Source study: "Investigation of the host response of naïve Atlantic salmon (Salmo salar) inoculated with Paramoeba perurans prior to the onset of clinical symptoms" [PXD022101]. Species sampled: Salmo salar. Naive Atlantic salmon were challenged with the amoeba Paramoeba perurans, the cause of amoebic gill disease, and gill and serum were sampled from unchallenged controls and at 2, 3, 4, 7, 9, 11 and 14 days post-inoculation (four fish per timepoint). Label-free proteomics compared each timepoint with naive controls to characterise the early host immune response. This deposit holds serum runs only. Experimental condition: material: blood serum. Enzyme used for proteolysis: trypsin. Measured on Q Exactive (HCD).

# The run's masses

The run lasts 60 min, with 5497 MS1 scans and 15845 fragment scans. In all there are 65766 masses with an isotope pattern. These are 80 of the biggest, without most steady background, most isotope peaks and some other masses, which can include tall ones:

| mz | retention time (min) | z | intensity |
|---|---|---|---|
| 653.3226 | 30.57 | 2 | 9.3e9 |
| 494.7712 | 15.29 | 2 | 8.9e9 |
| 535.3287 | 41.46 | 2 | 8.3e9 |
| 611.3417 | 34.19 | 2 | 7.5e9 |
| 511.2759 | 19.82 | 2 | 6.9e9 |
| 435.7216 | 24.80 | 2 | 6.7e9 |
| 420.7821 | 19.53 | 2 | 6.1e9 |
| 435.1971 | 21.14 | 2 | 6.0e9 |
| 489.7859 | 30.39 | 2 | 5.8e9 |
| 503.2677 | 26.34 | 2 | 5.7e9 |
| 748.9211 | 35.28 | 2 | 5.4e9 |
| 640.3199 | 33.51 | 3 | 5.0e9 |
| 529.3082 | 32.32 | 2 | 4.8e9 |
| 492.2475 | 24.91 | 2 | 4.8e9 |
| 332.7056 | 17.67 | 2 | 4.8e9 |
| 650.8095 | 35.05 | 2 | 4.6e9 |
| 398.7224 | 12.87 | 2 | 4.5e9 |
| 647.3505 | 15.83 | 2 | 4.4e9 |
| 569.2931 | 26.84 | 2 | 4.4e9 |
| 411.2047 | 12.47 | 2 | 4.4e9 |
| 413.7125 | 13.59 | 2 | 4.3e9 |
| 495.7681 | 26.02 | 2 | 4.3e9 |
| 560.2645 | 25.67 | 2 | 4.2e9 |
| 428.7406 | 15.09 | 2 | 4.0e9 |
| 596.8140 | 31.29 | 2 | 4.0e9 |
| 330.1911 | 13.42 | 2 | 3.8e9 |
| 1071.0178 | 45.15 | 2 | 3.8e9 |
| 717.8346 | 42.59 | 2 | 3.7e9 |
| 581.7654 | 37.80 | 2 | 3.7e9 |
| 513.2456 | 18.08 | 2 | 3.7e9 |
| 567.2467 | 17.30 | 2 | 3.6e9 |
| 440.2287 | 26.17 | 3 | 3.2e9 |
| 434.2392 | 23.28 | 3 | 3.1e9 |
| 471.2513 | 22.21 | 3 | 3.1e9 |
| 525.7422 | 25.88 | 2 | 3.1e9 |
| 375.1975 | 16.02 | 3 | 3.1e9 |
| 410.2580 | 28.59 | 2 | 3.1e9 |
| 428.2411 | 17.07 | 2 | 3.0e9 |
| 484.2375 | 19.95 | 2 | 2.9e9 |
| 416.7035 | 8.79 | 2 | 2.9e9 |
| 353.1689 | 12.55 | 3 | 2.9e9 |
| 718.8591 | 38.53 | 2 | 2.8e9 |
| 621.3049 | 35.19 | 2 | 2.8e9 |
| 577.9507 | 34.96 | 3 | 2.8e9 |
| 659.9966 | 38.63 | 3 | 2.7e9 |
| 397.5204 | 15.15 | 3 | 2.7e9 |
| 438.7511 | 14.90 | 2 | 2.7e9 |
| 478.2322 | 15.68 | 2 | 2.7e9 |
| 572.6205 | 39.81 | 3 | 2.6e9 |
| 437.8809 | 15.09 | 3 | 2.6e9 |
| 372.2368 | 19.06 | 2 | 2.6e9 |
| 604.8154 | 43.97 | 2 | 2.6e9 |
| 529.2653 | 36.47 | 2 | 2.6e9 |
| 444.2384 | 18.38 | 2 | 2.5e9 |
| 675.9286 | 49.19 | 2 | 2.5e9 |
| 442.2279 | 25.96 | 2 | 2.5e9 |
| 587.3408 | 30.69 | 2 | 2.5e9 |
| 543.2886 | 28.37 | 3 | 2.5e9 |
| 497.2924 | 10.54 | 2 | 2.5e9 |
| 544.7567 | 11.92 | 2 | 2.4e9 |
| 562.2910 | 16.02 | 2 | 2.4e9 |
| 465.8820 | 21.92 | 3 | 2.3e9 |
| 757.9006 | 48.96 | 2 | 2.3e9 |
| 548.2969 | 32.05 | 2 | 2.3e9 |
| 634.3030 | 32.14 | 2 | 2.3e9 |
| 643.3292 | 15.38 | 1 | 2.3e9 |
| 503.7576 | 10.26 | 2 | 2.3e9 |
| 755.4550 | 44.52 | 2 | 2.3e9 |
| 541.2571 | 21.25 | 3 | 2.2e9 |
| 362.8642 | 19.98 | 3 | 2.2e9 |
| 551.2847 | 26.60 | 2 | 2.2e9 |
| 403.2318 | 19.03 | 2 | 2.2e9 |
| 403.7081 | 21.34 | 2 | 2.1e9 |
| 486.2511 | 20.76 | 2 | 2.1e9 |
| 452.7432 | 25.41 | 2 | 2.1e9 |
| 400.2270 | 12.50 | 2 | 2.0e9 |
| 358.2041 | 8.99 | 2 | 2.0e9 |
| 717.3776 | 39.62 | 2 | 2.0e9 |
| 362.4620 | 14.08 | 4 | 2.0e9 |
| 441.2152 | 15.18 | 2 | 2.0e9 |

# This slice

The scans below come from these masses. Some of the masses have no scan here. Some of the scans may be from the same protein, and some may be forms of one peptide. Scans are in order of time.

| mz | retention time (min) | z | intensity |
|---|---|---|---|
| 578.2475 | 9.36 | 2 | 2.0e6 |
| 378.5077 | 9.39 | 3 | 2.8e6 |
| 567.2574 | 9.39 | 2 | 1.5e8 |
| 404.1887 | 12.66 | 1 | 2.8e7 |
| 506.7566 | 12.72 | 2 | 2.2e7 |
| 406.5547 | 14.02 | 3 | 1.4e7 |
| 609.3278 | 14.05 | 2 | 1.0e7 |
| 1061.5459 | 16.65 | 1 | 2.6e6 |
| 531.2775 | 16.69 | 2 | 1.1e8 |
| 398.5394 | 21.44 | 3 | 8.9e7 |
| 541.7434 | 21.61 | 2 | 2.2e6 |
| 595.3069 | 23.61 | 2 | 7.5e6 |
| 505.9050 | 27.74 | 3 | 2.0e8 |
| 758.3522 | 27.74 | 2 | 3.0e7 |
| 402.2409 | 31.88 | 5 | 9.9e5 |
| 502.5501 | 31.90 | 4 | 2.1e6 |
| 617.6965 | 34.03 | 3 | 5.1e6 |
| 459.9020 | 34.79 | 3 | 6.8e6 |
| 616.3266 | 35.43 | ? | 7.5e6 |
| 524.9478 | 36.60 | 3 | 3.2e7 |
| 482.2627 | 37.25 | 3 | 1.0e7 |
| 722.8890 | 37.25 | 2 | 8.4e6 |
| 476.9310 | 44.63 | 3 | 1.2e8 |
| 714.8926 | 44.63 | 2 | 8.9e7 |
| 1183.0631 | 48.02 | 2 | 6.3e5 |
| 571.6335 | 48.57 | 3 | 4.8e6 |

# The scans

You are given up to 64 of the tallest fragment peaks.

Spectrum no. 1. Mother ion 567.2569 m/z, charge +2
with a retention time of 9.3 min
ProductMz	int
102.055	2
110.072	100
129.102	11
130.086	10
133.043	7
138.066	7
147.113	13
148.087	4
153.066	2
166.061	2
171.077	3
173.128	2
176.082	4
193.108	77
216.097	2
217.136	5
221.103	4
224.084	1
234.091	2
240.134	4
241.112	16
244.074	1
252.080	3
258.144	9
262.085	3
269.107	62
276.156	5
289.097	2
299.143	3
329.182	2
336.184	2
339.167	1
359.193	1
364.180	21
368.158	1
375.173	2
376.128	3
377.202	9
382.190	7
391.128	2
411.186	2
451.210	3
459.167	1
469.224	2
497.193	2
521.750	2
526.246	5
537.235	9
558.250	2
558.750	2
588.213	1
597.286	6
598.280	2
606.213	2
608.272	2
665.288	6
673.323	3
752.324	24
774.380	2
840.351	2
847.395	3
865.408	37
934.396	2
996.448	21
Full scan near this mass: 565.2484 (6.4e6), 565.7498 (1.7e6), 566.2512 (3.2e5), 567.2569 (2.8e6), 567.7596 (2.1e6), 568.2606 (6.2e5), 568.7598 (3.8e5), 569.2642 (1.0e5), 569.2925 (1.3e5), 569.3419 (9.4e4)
Identified fragments:
y1 +K	147.11
y2 +E	276.16
y3 +T	377.20
y4 +C[Carbamidomethyl]	537.24
y5 +A	608.27
y6 +G	665.29
y7 +S	752.32
y8 +I	865.41
y9 +M	996.45
b2 +HM	269.11
b3 +I	382.19
b4 +S	469.22
b5 +G	526.25
b6 +A	597.29
b6^2+	299.14
y1-18	129.10
y1-17	130.09
y2-18	258.14
y3-18	359.19
y8-18	847.40
b3-18	364.18
b4-18	451.21
b8-18	840.35
a2	241.11
parent-18^2+	558.25
parent-17^2+	558.75
SGA internal	216.10
C[Carbamidomethyl]T-28 internal	234.09
C[Carbamidomethyl]T-18 internal	244.07
C[Carbamidomethyl]T internal	262.09
GAC[Carbamidomethyl] internal	289.10
ISGA internal	329.18
SGAC[Carbamidomethyl] internal	376.13
C[Carbamidomethyl]TE internal	391.13
Imm-E	102.06
Imm-H	110.07
Imm-C(cam)	133.04
Matches:
* HMISGAC[Carbamidomethyl]TEK: firm
Protein: Apolipoprotein B-100 isoform X1 (apobb.1, A0A1S3M8X5)

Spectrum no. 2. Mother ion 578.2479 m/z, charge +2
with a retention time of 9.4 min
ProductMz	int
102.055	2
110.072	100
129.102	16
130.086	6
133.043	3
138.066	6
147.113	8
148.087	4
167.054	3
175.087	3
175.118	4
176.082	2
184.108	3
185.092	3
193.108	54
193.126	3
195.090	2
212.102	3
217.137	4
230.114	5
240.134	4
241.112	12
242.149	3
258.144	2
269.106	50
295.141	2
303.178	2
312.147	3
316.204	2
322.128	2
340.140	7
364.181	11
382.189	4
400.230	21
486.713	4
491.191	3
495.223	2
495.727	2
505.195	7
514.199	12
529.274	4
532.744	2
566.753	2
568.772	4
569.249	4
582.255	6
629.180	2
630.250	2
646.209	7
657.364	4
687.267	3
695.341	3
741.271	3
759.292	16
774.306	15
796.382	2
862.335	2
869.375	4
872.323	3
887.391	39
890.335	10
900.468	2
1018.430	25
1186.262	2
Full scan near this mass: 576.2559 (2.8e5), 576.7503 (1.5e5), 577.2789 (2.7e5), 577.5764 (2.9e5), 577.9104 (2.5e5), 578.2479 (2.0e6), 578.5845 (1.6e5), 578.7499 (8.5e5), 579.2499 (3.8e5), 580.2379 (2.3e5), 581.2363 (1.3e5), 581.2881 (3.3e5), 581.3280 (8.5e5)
Against scan 1, this peptide measures about 21.98 Da heavier. The peaks in common include that scan's b2, b3 and y1. Shifted by that mass: that scan's y5 to 630.25, y6 to 687.27, y7 to 774.31, y8 to 887.39, y9 to 1018.43.
Identified fragments:
y1 +K	147.11
y5	630.25
y6 +G	687.27
y7 +S	774.31
y8 +I	887.39
y9 +M	1018.43
b2 +HM	269.11
b3 +I	382.19
b9^2+	505.20
y1-18	129.10
y1-17	130.09
y8-18	869.38
b3-18	364.18
a2	241.11
parent-18^2+	569.25
ISG-18 internal	240.13
ISG internal	258.14
Imm-H	110.07
Imm-C(cam)	133.04
Matches:
* HMISGAC[Carbamidomethyl]TEK + a sodium ion in place of a proton (+21.982 Da) (site open): good
Protein: Apolipoprotein B-100 isoform X1 (apobb.1, A0A1S3M8X5)

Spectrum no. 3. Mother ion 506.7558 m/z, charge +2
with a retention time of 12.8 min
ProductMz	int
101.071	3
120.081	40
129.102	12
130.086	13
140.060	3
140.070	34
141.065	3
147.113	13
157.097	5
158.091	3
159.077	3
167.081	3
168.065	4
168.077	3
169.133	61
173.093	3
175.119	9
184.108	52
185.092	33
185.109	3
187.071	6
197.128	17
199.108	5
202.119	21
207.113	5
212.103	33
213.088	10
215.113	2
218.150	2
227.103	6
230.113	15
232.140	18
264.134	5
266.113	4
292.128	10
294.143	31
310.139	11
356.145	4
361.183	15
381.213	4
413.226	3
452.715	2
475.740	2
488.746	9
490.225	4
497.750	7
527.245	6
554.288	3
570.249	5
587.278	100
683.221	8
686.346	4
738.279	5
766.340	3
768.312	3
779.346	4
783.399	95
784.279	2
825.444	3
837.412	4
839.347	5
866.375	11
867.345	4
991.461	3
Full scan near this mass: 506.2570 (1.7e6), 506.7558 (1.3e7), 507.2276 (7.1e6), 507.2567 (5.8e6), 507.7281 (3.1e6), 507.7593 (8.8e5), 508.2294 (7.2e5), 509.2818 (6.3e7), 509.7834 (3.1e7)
Identified fragments:
y1 +R	175.12
y2 +G	232.14
y3 +E	361.18
y4 +E	490.23
y5 +P	587.28
y5^2+	294.14
y6 +V	686.35
y7 +P	783.40
b2 +QT	230.11
y1-17	158.09
y2-17	215.11
y5-17	570.25
b2-18	212.10
b2-17	213.09
b3-17	310.14
a1	101.07
a2	202.12
parent-18^2+	497.75
EG-28 internal	159.08
PV-28 internal	169.13
EG internal	187.07
PV internal	197.13
TP internal	199.11
PE internal	227.10
PEE internal	356.15
Matches:
* QTPVPEEGR: firm
Protein: Apolipoprotein B-100 isoform X1 (apobb.1, A0A1S3M8X5)

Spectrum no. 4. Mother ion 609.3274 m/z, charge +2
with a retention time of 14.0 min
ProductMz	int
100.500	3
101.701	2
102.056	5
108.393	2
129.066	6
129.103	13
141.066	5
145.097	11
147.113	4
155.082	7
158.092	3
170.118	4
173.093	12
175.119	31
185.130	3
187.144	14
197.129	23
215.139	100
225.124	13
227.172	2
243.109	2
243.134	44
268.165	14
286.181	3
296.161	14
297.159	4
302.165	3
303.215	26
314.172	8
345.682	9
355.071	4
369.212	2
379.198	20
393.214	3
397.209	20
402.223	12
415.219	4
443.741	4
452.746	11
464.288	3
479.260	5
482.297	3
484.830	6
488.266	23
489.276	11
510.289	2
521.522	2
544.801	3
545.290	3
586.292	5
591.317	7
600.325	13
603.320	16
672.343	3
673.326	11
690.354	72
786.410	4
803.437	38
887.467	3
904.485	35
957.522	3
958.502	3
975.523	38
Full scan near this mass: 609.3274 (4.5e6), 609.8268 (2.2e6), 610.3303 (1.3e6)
Identified fragments:
y1 +R	175.12
y2 +K	303.22
y4 +GE	489.28
y5 +N	603.32
y5^2+	302.17
y6 +S	690.35
y6^2+	345.68
y7 +L	803.44
y7^2+	402.22
y8 +T	904.49
y8^2+	452.75
y9 +A	975.52
y9^2+	488.27
b2 +EL	243.13
b3 +A	314.17
b4 +T	415.22
y1-17	158.09
y5-17	586.29
y6-18	672.34
y6-17	673.33
y7-18^2+	393.21
y8-17	887.47
y8-18^2+	443.74
y9-17	958.50
y9-18^2+	479.26
b2-18	225.12
b3-18	296.16
b4-18	397.21
b5-18	510.29
a1	102.06
a2	215.14
parent-18^2+	600.33
AT-28 internal	145.10
AT-18 internal	155.08
AT internal	173.09
LA internal	185.13
Matches:
* ELATLSNGEKR: firm
Protein: Apolipoprotein B-100 isoform X1 (apobb.1, A0A1S3M8X5)

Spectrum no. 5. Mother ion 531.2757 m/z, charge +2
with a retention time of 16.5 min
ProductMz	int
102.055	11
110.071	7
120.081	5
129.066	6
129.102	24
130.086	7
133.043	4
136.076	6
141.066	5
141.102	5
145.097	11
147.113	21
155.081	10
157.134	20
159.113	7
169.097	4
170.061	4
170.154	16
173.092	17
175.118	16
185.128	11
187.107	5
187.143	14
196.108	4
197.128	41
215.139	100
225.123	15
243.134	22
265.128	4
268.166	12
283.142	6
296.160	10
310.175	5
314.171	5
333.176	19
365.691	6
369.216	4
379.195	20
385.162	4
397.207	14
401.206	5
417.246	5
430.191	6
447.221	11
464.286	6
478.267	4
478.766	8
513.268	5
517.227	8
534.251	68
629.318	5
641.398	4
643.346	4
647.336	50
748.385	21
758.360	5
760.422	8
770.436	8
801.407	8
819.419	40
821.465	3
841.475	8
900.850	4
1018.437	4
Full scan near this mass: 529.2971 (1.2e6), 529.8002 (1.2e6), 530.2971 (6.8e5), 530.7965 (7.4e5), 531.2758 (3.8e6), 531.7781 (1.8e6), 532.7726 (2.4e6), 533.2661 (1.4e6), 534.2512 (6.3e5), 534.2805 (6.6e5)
Compared with scan 4, this peptide measures about 156.10 Da lighter. Recurring here: that scan's b2 and b3. Shifted by that mass: that scan's y2 to 147.11 (y1 here), y4 to 333.18 (y3 here), y5 to 447.22 (y4 here), y6 to 534.25 (y5 here), y7 to 647.34 (y6 here).
Identified fragments:
y1 +K	147.11
y3 +GE	333.18
y4 +N	447.22
y5 +S	534.25
y6 +L	647.34
y7 +T	748.39
y8 +A	819.42
b2 +EL	243.13
b3 +A	314.17
y1-18	129.10
y1-17	130.09
y4-17	430.19
y5-17	517.23
y7-18^2+	365.69
y8-18	801.41
y8-18^2+	401.21
b2-18	225.12
b3-18	296.16
b4-18	397.21
a1	102.06
a2	215.14
AT-28 internal	145.10
AT-18 internal	155.08
LA-28 internal	157.13
AT internal	173.09
LA internal	185.13
Matches:
* ELATLSNGEK: firm
Protein: Apolipoprotein B-100 isoform X1 (apobb.1, A0A1S3M8X5)

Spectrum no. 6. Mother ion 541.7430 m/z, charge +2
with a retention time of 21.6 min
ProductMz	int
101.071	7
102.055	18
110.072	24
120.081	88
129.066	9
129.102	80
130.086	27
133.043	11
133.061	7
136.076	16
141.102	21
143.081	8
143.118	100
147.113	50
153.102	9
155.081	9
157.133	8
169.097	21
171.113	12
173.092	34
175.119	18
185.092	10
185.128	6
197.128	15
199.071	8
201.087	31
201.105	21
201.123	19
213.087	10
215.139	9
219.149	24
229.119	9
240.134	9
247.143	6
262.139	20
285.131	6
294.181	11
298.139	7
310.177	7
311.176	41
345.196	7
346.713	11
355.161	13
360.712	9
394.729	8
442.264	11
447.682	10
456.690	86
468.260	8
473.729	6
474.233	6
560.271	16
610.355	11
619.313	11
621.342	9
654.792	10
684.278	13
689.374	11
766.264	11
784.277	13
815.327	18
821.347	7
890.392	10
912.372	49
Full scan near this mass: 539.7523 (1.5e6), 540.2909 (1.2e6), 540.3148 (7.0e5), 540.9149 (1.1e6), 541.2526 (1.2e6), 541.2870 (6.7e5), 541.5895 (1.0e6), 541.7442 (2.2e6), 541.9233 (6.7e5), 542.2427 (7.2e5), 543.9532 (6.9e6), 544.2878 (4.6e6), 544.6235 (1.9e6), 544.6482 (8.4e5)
Identified fragments:
y1 +K	147.11
y2 +D	262.14
y6	684.28
y7 +M	815.33
y8 +P	912.37
y8^2+	456.69
b2 +GL	171.11
b8	821.35
y1-18	129.10
y1-17	130.09
y8-18^2+	447.68
b2-18	153.10
a2	143.12
Imm-E	102.06
Matches:
* GLPMEAAEDK with a sodium ion in place of a proton (+21.982 Da); the site is not settled: good
Protein: Apolipoprotein B-100 isoform X1 (apobb.1, A0A1S3M8X5)

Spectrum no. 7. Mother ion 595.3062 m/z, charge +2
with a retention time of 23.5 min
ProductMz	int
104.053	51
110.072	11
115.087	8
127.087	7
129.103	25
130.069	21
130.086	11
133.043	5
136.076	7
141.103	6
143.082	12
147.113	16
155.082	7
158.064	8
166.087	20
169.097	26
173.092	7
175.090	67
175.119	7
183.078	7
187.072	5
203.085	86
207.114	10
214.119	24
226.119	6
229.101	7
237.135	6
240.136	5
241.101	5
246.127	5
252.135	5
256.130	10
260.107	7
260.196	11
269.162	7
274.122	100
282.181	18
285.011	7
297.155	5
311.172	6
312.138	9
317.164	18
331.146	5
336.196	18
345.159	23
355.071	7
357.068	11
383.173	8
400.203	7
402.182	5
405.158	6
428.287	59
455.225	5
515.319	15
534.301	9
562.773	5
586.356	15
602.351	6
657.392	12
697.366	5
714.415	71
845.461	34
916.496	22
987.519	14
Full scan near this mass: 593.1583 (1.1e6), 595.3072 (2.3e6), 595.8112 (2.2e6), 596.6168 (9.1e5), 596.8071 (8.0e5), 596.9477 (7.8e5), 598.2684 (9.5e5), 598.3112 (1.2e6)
Identified fragments:
y1 +K	147.11
y2 +L	260.20
y4 +PA	428.29
y5 +S	515.32
y6 +A	586.36
y7 +A	657.39
y8 +G	714.42
y9 +M	845.46
y10 +A	916.50
b2 +MA	203.09
b3 +A	274.12
b4 +A	345.16
y1-18	129.10
y1-17	130.09
a2	175.09
a3	246.13
a4	317.16
AA-28 internal	115.09
PA-28 internal	141.10
AA internal	143.08
PA internal	169.10
AAA internal	214.12
ASP internal	256.13
AMG internal	260.11
PAL internal	282.18
AAMG internal	331.15
Imm-M	104.05
Matches:
* MAAAMGAASPALK: firm
Protein: Apolipoprotein B-100 isoform X1 (apobb.1, A0A1S3M8X5)

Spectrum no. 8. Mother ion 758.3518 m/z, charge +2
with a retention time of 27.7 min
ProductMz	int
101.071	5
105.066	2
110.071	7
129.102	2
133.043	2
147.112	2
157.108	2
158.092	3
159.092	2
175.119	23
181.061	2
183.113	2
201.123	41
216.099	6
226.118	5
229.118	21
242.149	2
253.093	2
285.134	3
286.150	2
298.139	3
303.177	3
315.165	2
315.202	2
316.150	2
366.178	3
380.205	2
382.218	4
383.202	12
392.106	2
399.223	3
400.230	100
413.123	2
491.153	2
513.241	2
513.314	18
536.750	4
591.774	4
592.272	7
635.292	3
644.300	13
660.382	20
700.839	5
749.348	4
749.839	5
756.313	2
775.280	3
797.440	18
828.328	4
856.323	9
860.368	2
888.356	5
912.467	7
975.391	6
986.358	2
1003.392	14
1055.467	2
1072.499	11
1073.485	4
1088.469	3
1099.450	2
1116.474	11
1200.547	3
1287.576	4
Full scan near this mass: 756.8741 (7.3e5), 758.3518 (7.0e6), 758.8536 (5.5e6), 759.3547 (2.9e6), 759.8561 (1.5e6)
Identified fragments:
y1 +R	175.12
y2 +Q	303.18
y3 +P	400.23
y4 +I	513.31
y5 +F	660.38
y6 +H	797.44
y6^2+	399.22
y7 +D	912.47
y8 +C[Carbamidomethyl]	1072.50
y8^2+	536.75
y9 +Q	1200.55
y10 +S	1287.58
y10^2+	644.30
y11^2+ +L	700.84
b2 +DL	229.12
b3 +S	316.15
b7	856.32
b8 +F	1003.39
b9 +I	1116.47
y1-18	157.11
y1-17	158.09
y2-17	286.15
y3-18	382.22
y3-17	383.20
y8-17	1055.47
y9-18^2+	591.77
y9-17^2+	592.27
y10-18^2+	635.29
b3-18	298.14
b8-17	986.36
b9-17	1099.45
a2	201.12
a7	828.33
a8	975.39
parent-18^2+	749.35
parent-17^2+	749.84
SQ internal	216.10
PQ internal	226.12
DH internal	253.09
HF internal	285.13
C[Carbamidomethyl]DH internal	413.12
SQC[Carbamidomethyl]D internal	491.15
DHFI internal	513.24
Imm-Q	101.07
Imm-H	110.07
Imm-C(cam)	133.04
Matches:
* DLSQC[Carbamidomethyl]DHFIPQR: firm
Protein: Apolipoprotein B-100 isoform X1 (apobb.1, A0A1S3M8X5)

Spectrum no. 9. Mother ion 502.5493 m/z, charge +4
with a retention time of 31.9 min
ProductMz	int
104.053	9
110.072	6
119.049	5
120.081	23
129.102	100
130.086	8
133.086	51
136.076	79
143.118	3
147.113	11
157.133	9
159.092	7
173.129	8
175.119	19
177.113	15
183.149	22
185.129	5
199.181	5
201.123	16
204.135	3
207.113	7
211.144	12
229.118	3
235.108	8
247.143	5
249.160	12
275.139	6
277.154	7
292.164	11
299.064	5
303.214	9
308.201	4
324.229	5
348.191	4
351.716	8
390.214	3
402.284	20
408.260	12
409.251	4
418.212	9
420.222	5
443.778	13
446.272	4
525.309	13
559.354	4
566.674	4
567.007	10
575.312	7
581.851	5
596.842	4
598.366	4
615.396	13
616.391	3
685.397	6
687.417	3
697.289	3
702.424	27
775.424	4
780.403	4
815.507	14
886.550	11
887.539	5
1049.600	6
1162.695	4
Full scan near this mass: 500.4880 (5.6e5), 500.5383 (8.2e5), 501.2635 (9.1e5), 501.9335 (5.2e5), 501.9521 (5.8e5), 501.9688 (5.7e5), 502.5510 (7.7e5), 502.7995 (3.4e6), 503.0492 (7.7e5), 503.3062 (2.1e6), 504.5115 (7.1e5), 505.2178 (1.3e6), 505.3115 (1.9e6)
Identified fragments:
y1 +R	175.12
y2 +K	303.21
y3 +V	402.28
y5 +NV	615.40
y5^2+	308.20
y6 +S	702.42
y6^2+	351.72
y7 +L	815.51
y7^2+	408.26
y8 +A	886.55
y8^2+	443.78
y9 +Y	1049.60
y9^2+	525.31
y10 +L	1162.70
y10^2+	581.85
b2 +YK	292.16
b3 +Q	420.22
b10^2+	596.84
y5-17	598.37
y6-17	685.40
b2-17	275.14
PIL internal	324.23
LYA internal	348.19
Imm-Y	136.08
Matches:
* YKQSKPILYALSNVVKR: firm
Protein: Apolipoprotein B-100 isoform X1 (apobb.1, A0A1S3M8X5)

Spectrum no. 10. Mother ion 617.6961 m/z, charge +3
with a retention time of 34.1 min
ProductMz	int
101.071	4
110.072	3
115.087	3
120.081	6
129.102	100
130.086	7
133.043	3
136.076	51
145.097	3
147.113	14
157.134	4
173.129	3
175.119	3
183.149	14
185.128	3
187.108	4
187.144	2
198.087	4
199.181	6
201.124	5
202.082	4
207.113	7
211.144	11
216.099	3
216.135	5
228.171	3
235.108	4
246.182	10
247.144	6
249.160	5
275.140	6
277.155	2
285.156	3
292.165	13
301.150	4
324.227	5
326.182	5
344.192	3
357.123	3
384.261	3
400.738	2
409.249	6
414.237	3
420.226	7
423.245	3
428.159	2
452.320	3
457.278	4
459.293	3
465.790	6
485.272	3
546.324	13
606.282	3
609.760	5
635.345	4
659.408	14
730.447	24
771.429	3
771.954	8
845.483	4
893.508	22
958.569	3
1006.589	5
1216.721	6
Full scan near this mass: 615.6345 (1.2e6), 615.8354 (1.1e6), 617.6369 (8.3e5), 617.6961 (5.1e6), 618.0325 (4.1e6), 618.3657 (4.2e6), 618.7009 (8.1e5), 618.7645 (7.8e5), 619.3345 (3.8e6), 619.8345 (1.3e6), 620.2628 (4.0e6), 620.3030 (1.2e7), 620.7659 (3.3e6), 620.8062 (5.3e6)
Against scan 9, the neutral mass is about 156.10 Da lighter. Shared peaks include that scan's b2 and b3. Shifted by that mass: that scan's y2 to 147.11 (y1 here), y3 to 246.18 (y2 here), y5 to 459.29 (y4 here), y6 to 546.32 (y5 here), y7 to 659.41 (y6 here).
Identified fragments:
y1 +K	147.11
y2 +V	246.18
y3^2+ +V	173.13
y4 +N	459.29
y5 +S	546.32
y6 +L	659.41
y7 +A	730.45
y8 +Y	893.51
y9 +L	1006.59
y11 +PI	1216.72
b2 +YK	292.17
b3 +Q	420.23
b5 +SK	635.35
b7 +PI	845.48
b7^2+	423.25
b8 +L	958.57
y1-18	129.10
y1-17	130.09
y2-18	228.17
y14-17^2+	771.95
b2-17	275.14
b7-18^2+	414.24
AL-28 internal	157.13
PI-28 internal	183.15
AL internal	185.13
QS-18 internal	198.09
LS internal	201.12
SN internal	202.08
YA-28 internal	207.11
PI internal	211.14
QS internal	216.10
SK internal	216.14
YA internal	235.11
LY-28 internal	249.16
LY internal	277.16
SNV internal	301.15
PIL internal	324.23
KQS-18 internal	326.18
KQS internal	344.19
KPIL internal	452.32
Imm-Q	101.07
Imm-Y	136.08
Matches:
* YKQSKPILYALSNVVK: firm
Protein: Apolipoprotein B-100 isoform X1 (apobb.1, A0A1S3M8X5)

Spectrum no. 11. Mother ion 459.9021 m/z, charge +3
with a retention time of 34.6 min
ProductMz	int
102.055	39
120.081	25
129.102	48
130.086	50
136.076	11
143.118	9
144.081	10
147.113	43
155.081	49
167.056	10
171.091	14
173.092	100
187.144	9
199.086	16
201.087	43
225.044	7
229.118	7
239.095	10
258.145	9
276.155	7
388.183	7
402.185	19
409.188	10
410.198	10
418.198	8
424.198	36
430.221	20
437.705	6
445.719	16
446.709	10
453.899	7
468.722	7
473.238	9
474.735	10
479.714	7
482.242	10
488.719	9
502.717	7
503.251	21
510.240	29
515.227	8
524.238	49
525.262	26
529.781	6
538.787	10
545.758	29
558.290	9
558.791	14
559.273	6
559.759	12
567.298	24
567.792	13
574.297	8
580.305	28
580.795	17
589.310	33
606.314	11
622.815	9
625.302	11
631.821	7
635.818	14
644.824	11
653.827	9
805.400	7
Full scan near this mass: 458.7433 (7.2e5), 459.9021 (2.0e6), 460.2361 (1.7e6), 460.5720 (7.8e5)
Identified fragments:
y1 +K	147.11
y9^2+	482.24
y10^2+ +L	538.79
y11^2+ +T	589.31
y12^2+ +E	653.83
b2 +AE	201.09
y1-18	129.10
y1-17	130.09
y9-18^2+	473.24
y10-18^2+	529.78
y11-18^2+	580.31
y11-17^2+	580.80
y12-18^2+	644.82
a2	173.09
parent-18^3+	453.90
Imm-E	102.06
Matches:
* AETLSPAIPEALK plus a calcium ion in place of two protons (+37.947 Da), site not determined: tentative
Protein: Apolipoprotein B-100 isoform X1 (apobb.1, A0A1S3M8X5), if the peptide is right

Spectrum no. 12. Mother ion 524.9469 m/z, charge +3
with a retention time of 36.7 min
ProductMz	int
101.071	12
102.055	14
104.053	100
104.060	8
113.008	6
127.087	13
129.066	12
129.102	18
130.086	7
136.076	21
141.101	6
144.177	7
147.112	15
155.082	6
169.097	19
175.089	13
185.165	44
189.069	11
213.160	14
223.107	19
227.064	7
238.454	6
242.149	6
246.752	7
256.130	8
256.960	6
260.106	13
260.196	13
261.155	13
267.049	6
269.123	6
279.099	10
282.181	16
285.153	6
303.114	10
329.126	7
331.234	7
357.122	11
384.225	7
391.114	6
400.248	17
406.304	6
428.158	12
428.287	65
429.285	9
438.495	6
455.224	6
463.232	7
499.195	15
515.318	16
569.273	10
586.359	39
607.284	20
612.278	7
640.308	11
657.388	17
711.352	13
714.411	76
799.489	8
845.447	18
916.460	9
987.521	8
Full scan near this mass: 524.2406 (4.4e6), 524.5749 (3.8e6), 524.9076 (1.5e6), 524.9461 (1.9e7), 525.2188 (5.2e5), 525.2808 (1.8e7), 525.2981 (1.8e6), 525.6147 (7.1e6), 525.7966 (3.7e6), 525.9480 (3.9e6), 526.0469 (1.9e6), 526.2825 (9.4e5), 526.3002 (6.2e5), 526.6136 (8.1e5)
Compared with scan 7, this peptide measures about 383.22 Da heavier. Recurring here: scan 7's y1, y2, y4, y5, y6, y7, y8 and y9.
Identified fragments:
y1 +K	147.11
y2 +L	260.20
y3 +A	331.23
y4 +P	428.29
y5 +S	515.32
y6 +A	586.36
y7 +A	657.39
y8 +G	714.41
y9 +M	845.45
y11 +AA	987.52
b2 +VI	213.16
b4 +GN	384.23
y1-18	129.10
y1-17	130.09
b6-17	569.27
b7-17	640.31
b8-17	711.35
a2	185.17
GA-28 internal	101.07
GA internal	129.07
PA-28 internal	141.10
PA internal	169.10
MG internal	189.07
ASP internal	256.13
AMG internal	260.11
PAL internal	282.18
IGN internal	285.15
GNM internal	303.11
Imm-M	104.05
Matches:
* VIGNMAAAMGAASPALK: firm
Protein: Apolipoprotein B-100 isoform X1 (apobb.1, A0A1S3M8X5)

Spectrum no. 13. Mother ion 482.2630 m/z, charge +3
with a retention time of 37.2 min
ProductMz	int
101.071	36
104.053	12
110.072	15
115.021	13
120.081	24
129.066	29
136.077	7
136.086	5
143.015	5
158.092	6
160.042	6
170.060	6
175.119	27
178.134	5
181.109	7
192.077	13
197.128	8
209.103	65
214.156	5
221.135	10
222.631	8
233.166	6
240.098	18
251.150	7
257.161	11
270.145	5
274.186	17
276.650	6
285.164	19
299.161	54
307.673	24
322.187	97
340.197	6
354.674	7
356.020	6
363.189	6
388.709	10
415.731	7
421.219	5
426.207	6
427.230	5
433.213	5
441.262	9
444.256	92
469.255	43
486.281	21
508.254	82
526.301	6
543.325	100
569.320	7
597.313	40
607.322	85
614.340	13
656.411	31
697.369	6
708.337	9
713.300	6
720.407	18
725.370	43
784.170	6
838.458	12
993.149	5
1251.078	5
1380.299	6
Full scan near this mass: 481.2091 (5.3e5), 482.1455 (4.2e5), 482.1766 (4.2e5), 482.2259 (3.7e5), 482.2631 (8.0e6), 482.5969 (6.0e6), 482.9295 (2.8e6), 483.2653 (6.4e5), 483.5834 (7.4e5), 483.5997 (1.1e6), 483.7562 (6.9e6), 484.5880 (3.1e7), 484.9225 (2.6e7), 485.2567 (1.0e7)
Identified fragments:
y1 +R	175.12
y2 +V	274.19
y3 +M[Oxidation]	421.22
y4 +S	508.25
y5 +V	607.32
y6 +L	720.41
b2 +AH	209.10
b3 +L	322.19
b4 +F	469.26
b5 +Q	597.31
b5^2+	299.16
b6 +Q	725.37
b6^2+	363.19
b7 +L	838.46
y1-17	158.09
y2-17	257.16
y4-64	444.26
y5-64	543.33
y6-64	656.41
y7-18^2+	415.73
b6-17^2+	354.67
a2	181.11
a4	441.26
a5	569.32
HL internal	251.15
VSM[Oxidation]V internal	433.21
Imm-Q	101.07
Imm-M	104.05
Imm-H	110.07
Imm-F	120.08
Matches:
* AHLFQQLVSM[Oxidation]VR: firm
Protein: Apolipoprotein B-100 isoform X1 (apobb.1, A0A1S3M8X5)

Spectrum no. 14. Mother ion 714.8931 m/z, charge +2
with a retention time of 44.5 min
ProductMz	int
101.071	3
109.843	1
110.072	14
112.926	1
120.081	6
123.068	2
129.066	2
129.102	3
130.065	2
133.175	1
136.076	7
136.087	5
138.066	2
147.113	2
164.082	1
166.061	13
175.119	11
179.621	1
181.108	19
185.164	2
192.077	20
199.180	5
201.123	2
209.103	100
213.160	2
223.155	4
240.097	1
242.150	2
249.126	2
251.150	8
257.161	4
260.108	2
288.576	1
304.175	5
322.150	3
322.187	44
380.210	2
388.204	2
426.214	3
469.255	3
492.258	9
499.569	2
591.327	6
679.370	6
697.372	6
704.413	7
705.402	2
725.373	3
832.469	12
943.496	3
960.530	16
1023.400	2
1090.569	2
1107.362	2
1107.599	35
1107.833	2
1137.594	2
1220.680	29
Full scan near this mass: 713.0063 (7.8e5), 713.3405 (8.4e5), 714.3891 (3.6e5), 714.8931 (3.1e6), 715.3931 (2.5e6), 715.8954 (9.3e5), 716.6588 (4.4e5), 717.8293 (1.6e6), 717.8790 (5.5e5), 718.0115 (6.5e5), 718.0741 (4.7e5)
Against scan 13, the neutral mass is about 16.00 Da lighter. The peaks in common include that scan's b2, b3, b4, b6 and y1. Shifted by that mass: scan 13's y4 to 492.26, y5 to 591.33, y6 to 704.41.
Identified fragments:
y1 +R	175.12
y4 +SMV	492.26
y5 +V	591.33
y6 +L	704.41
y7 +Q	832.47
y8 +Q	960.53
y9 +F	1107.60
y10 +L	1220.68
y11^2+ +H	679.37
b2 +AH	209.10
b3 +L	322.19
b4 +F	469.26
b6 +QQ	725.37
y2-17	257.16
y3-17	388.20
y8-17	943.50
y9-17	1090.57
b3-18	304.18
b10-18	1137.59
a2	181.11
LV-28 internal	185.16
LV internal	213.16
HL-28 internal	223.16
QL internal	242.15
HL internal	251.15
Imm-Q	101.07
Imm-H	110.07
Imm-F	120.08
Matches:
* AHLFQQLVSMVR: firm
Protein: Apolipoprotein B-100 isoform X1 (apobb.1, A0A1S3M8X5)

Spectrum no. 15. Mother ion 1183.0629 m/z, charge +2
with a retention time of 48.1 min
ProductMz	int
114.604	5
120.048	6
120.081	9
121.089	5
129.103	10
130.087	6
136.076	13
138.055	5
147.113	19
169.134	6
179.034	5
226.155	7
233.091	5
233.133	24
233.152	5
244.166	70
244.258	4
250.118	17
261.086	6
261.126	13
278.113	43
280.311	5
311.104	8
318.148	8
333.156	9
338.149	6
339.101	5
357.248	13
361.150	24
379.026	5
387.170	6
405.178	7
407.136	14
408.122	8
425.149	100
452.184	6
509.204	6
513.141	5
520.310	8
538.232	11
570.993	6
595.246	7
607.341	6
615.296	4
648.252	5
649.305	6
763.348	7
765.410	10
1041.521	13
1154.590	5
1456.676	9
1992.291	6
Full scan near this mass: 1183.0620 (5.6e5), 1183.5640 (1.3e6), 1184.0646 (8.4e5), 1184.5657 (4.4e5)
Identified fragments:
y1 +K	147.11
y2 +P	244.17
y3 +L	357.25
y4 +Y	520.31
y5 +S	607.34
y7 +GT	765.41
y9 +FE	1041.52
y10 +L	1154.59
b2 +NY	278.11
b3 +M[Oxidation]	425.15
b4 +I	538.23
b5 +G	595.25
y1-18	129.10
y1-17	130.09
y2-18	226.16
b2-17	261.09
b3-64	361.15
b3-18	407.14
b3-17	408.12
b7-18	763.35
a2	250.12
M[Oxidation]I-28 internal	233.13
M[Oxidation]I internal	261.13
YM[Oxidation] internal	311.10
M[Oxidation]IG internal	318.15
M[Oxidation]IGS internal	405.18
Imm-F	120.08
Imm-Y	136.08
Matches:
* NYM[Oxidation]IGSVQGNMLFEGTSYLPK: firm
Protein: Apolipoprotein B-100 isoform X1 (apobb.1, A0A1S3M8X5)

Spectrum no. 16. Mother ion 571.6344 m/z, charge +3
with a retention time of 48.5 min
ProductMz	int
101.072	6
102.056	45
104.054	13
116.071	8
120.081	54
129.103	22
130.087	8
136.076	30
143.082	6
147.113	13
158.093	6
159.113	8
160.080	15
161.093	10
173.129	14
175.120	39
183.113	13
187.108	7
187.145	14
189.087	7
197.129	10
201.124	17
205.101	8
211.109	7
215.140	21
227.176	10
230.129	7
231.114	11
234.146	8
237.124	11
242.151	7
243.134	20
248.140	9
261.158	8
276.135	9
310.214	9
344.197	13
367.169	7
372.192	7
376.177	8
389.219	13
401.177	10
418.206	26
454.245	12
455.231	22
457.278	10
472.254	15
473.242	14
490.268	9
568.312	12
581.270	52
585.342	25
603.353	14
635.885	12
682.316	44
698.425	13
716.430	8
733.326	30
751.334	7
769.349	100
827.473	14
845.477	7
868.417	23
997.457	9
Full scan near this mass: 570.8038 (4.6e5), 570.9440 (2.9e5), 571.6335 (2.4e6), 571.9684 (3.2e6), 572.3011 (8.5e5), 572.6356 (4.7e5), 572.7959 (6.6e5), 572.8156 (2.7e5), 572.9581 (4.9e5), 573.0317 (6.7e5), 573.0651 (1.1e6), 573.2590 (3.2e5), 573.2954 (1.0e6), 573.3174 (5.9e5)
Identified fragments:
y1 +R	175.12
y3 +NE	418.21
y4 +Y	581.27
y5 +T	682.32
y6 +S	769.35
y7 +V	868.42
y8 +E	997.46
b2 +QF	276.14
b3 +L	389.22
b4 +T	490.27
b5 +L	603.35
b6 +L	716.43
b7 +E	845.48
y1-17	158.09
y3-17	401.18
y6-18	751.33
y6-18^2+	376.18
b3-17	372.19
b4-18	472.25
b4-17	473.24
b5-18	585.34
b6-18	698.43
b7-18	827.47
a1	101.07
a2	248.14
VS-28 internal	159.11
ST-28 internal	161.09
VS internal	187.11
LT-28 internal	187.15
ST internal	189.09
LT-18 internal	197.13
LT internal	215.14
LL internal	227.18
LE internal	243.13
FL internal	261.16
Imm-E	102.06
Imm-F	120.08
Imm-Y	136.08
Matches:
* QFLTLLEVSTYNER: firm
Protein: Apolipoprotein B-100 isoform X1 (apobb.1, A0A1S3M8X5)

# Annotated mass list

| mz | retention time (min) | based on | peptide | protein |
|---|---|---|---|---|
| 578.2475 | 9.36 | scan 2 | HMISGAC[Carbamidomethyl]TEK, carrying a sodium ion in place of a proton (+21.982 Da) at an undetermined site | apobb.1 |
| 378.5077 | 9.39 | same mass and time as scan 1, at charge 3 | HMISGAC[Carbamidomethyl]TEK | apobb.1 |
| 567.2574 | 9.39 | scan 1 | HMISGAC[Carbamidomethyl]TEK | apobb.1 |
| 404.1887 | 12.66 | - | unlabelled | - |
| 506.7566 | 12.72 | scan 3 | QTPVPEEGR | apobb.1 |
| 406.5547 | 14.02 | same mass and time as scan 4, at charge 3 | ELATLSNGEKR | apobb.1 |
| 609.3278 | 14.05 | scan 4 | ELATLSNGEKR | apobb.1 |
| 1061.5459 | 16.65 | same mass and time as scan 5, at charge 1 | ELATLSNGEK | apobb.1 |
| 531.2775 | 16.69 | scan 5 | ELATLSNGEK | apobb.1 |
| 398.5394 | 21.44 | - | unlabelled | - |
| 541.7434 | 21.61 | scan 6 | GLPMEAAEDK with a sodium ion in place of a proton (+21.982 Da); the site is not settled | apobb.1 |
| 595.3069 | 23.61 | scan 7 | MAAAMGAASPALK | apobb.1 |
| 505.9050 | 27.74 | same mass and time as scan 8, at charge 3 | DLSQC[Carbamidomethyl]DHFIPQR | apobb.1 |
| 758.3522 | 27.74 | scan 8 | DLSQC[Carbamidomethyl]DHFIPQR | apobb.1 |
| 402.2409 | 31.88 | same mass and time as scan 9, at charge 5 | YKQSKPILYALSNVVKR | apobb.1 |
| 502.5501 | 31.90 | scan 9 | YKQSKPILYALSNVVKR | apobb.1 |
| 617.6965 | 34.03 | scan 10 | YKQSKPILYALSNVVK | apobb.1 |
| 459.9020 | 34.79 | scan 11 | AETLSPAIPEALK, carrying a calcium ion in place of two protons (+37.947 Da) at an undetermined site (only a guess) | apobb.1, if the peptide is right |
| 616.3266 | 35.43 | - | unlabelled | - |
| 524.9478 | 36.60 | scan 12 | VIGNMAAAMGAASPALK | apobb.1 |
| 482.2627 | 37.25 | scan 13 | AHLFQQLVSM[Oxidation]VR | apobb.1 |
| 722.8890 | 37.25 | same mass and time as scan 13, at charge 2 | AHLFQQLVSM[Oxidation]VR | apobb.1 |
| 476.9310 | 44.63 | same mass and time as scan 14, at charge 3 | AHLFQQLVSMVR | apobb.1 |
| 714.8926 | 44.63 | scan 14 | AHLFQQLVSMVR | apobb.1 |
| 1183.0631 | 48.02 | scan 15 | NYM[Oxidation]IGSVQGNMLFEGTSYLPK | apobb.1 |
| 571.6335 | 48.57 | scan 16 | QFLTLLEVSTYNER | apobb.1 |

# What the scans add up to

- Scans 1, 2, 3, 4, 5, 6, 7, 8, 9, 10, 12, 13, 14, 15 and 16: 13 peptides of Apolipoprotein B-100 isoform X1 (apobb.1, A0A1S3M8X5). These scans cover residues 196-207, 243-252, 272-285, 296-305, 320-342, 421-437, 476-492, 518-526 and 621-641 of its 3630 residues. Scan 11 may belong here too.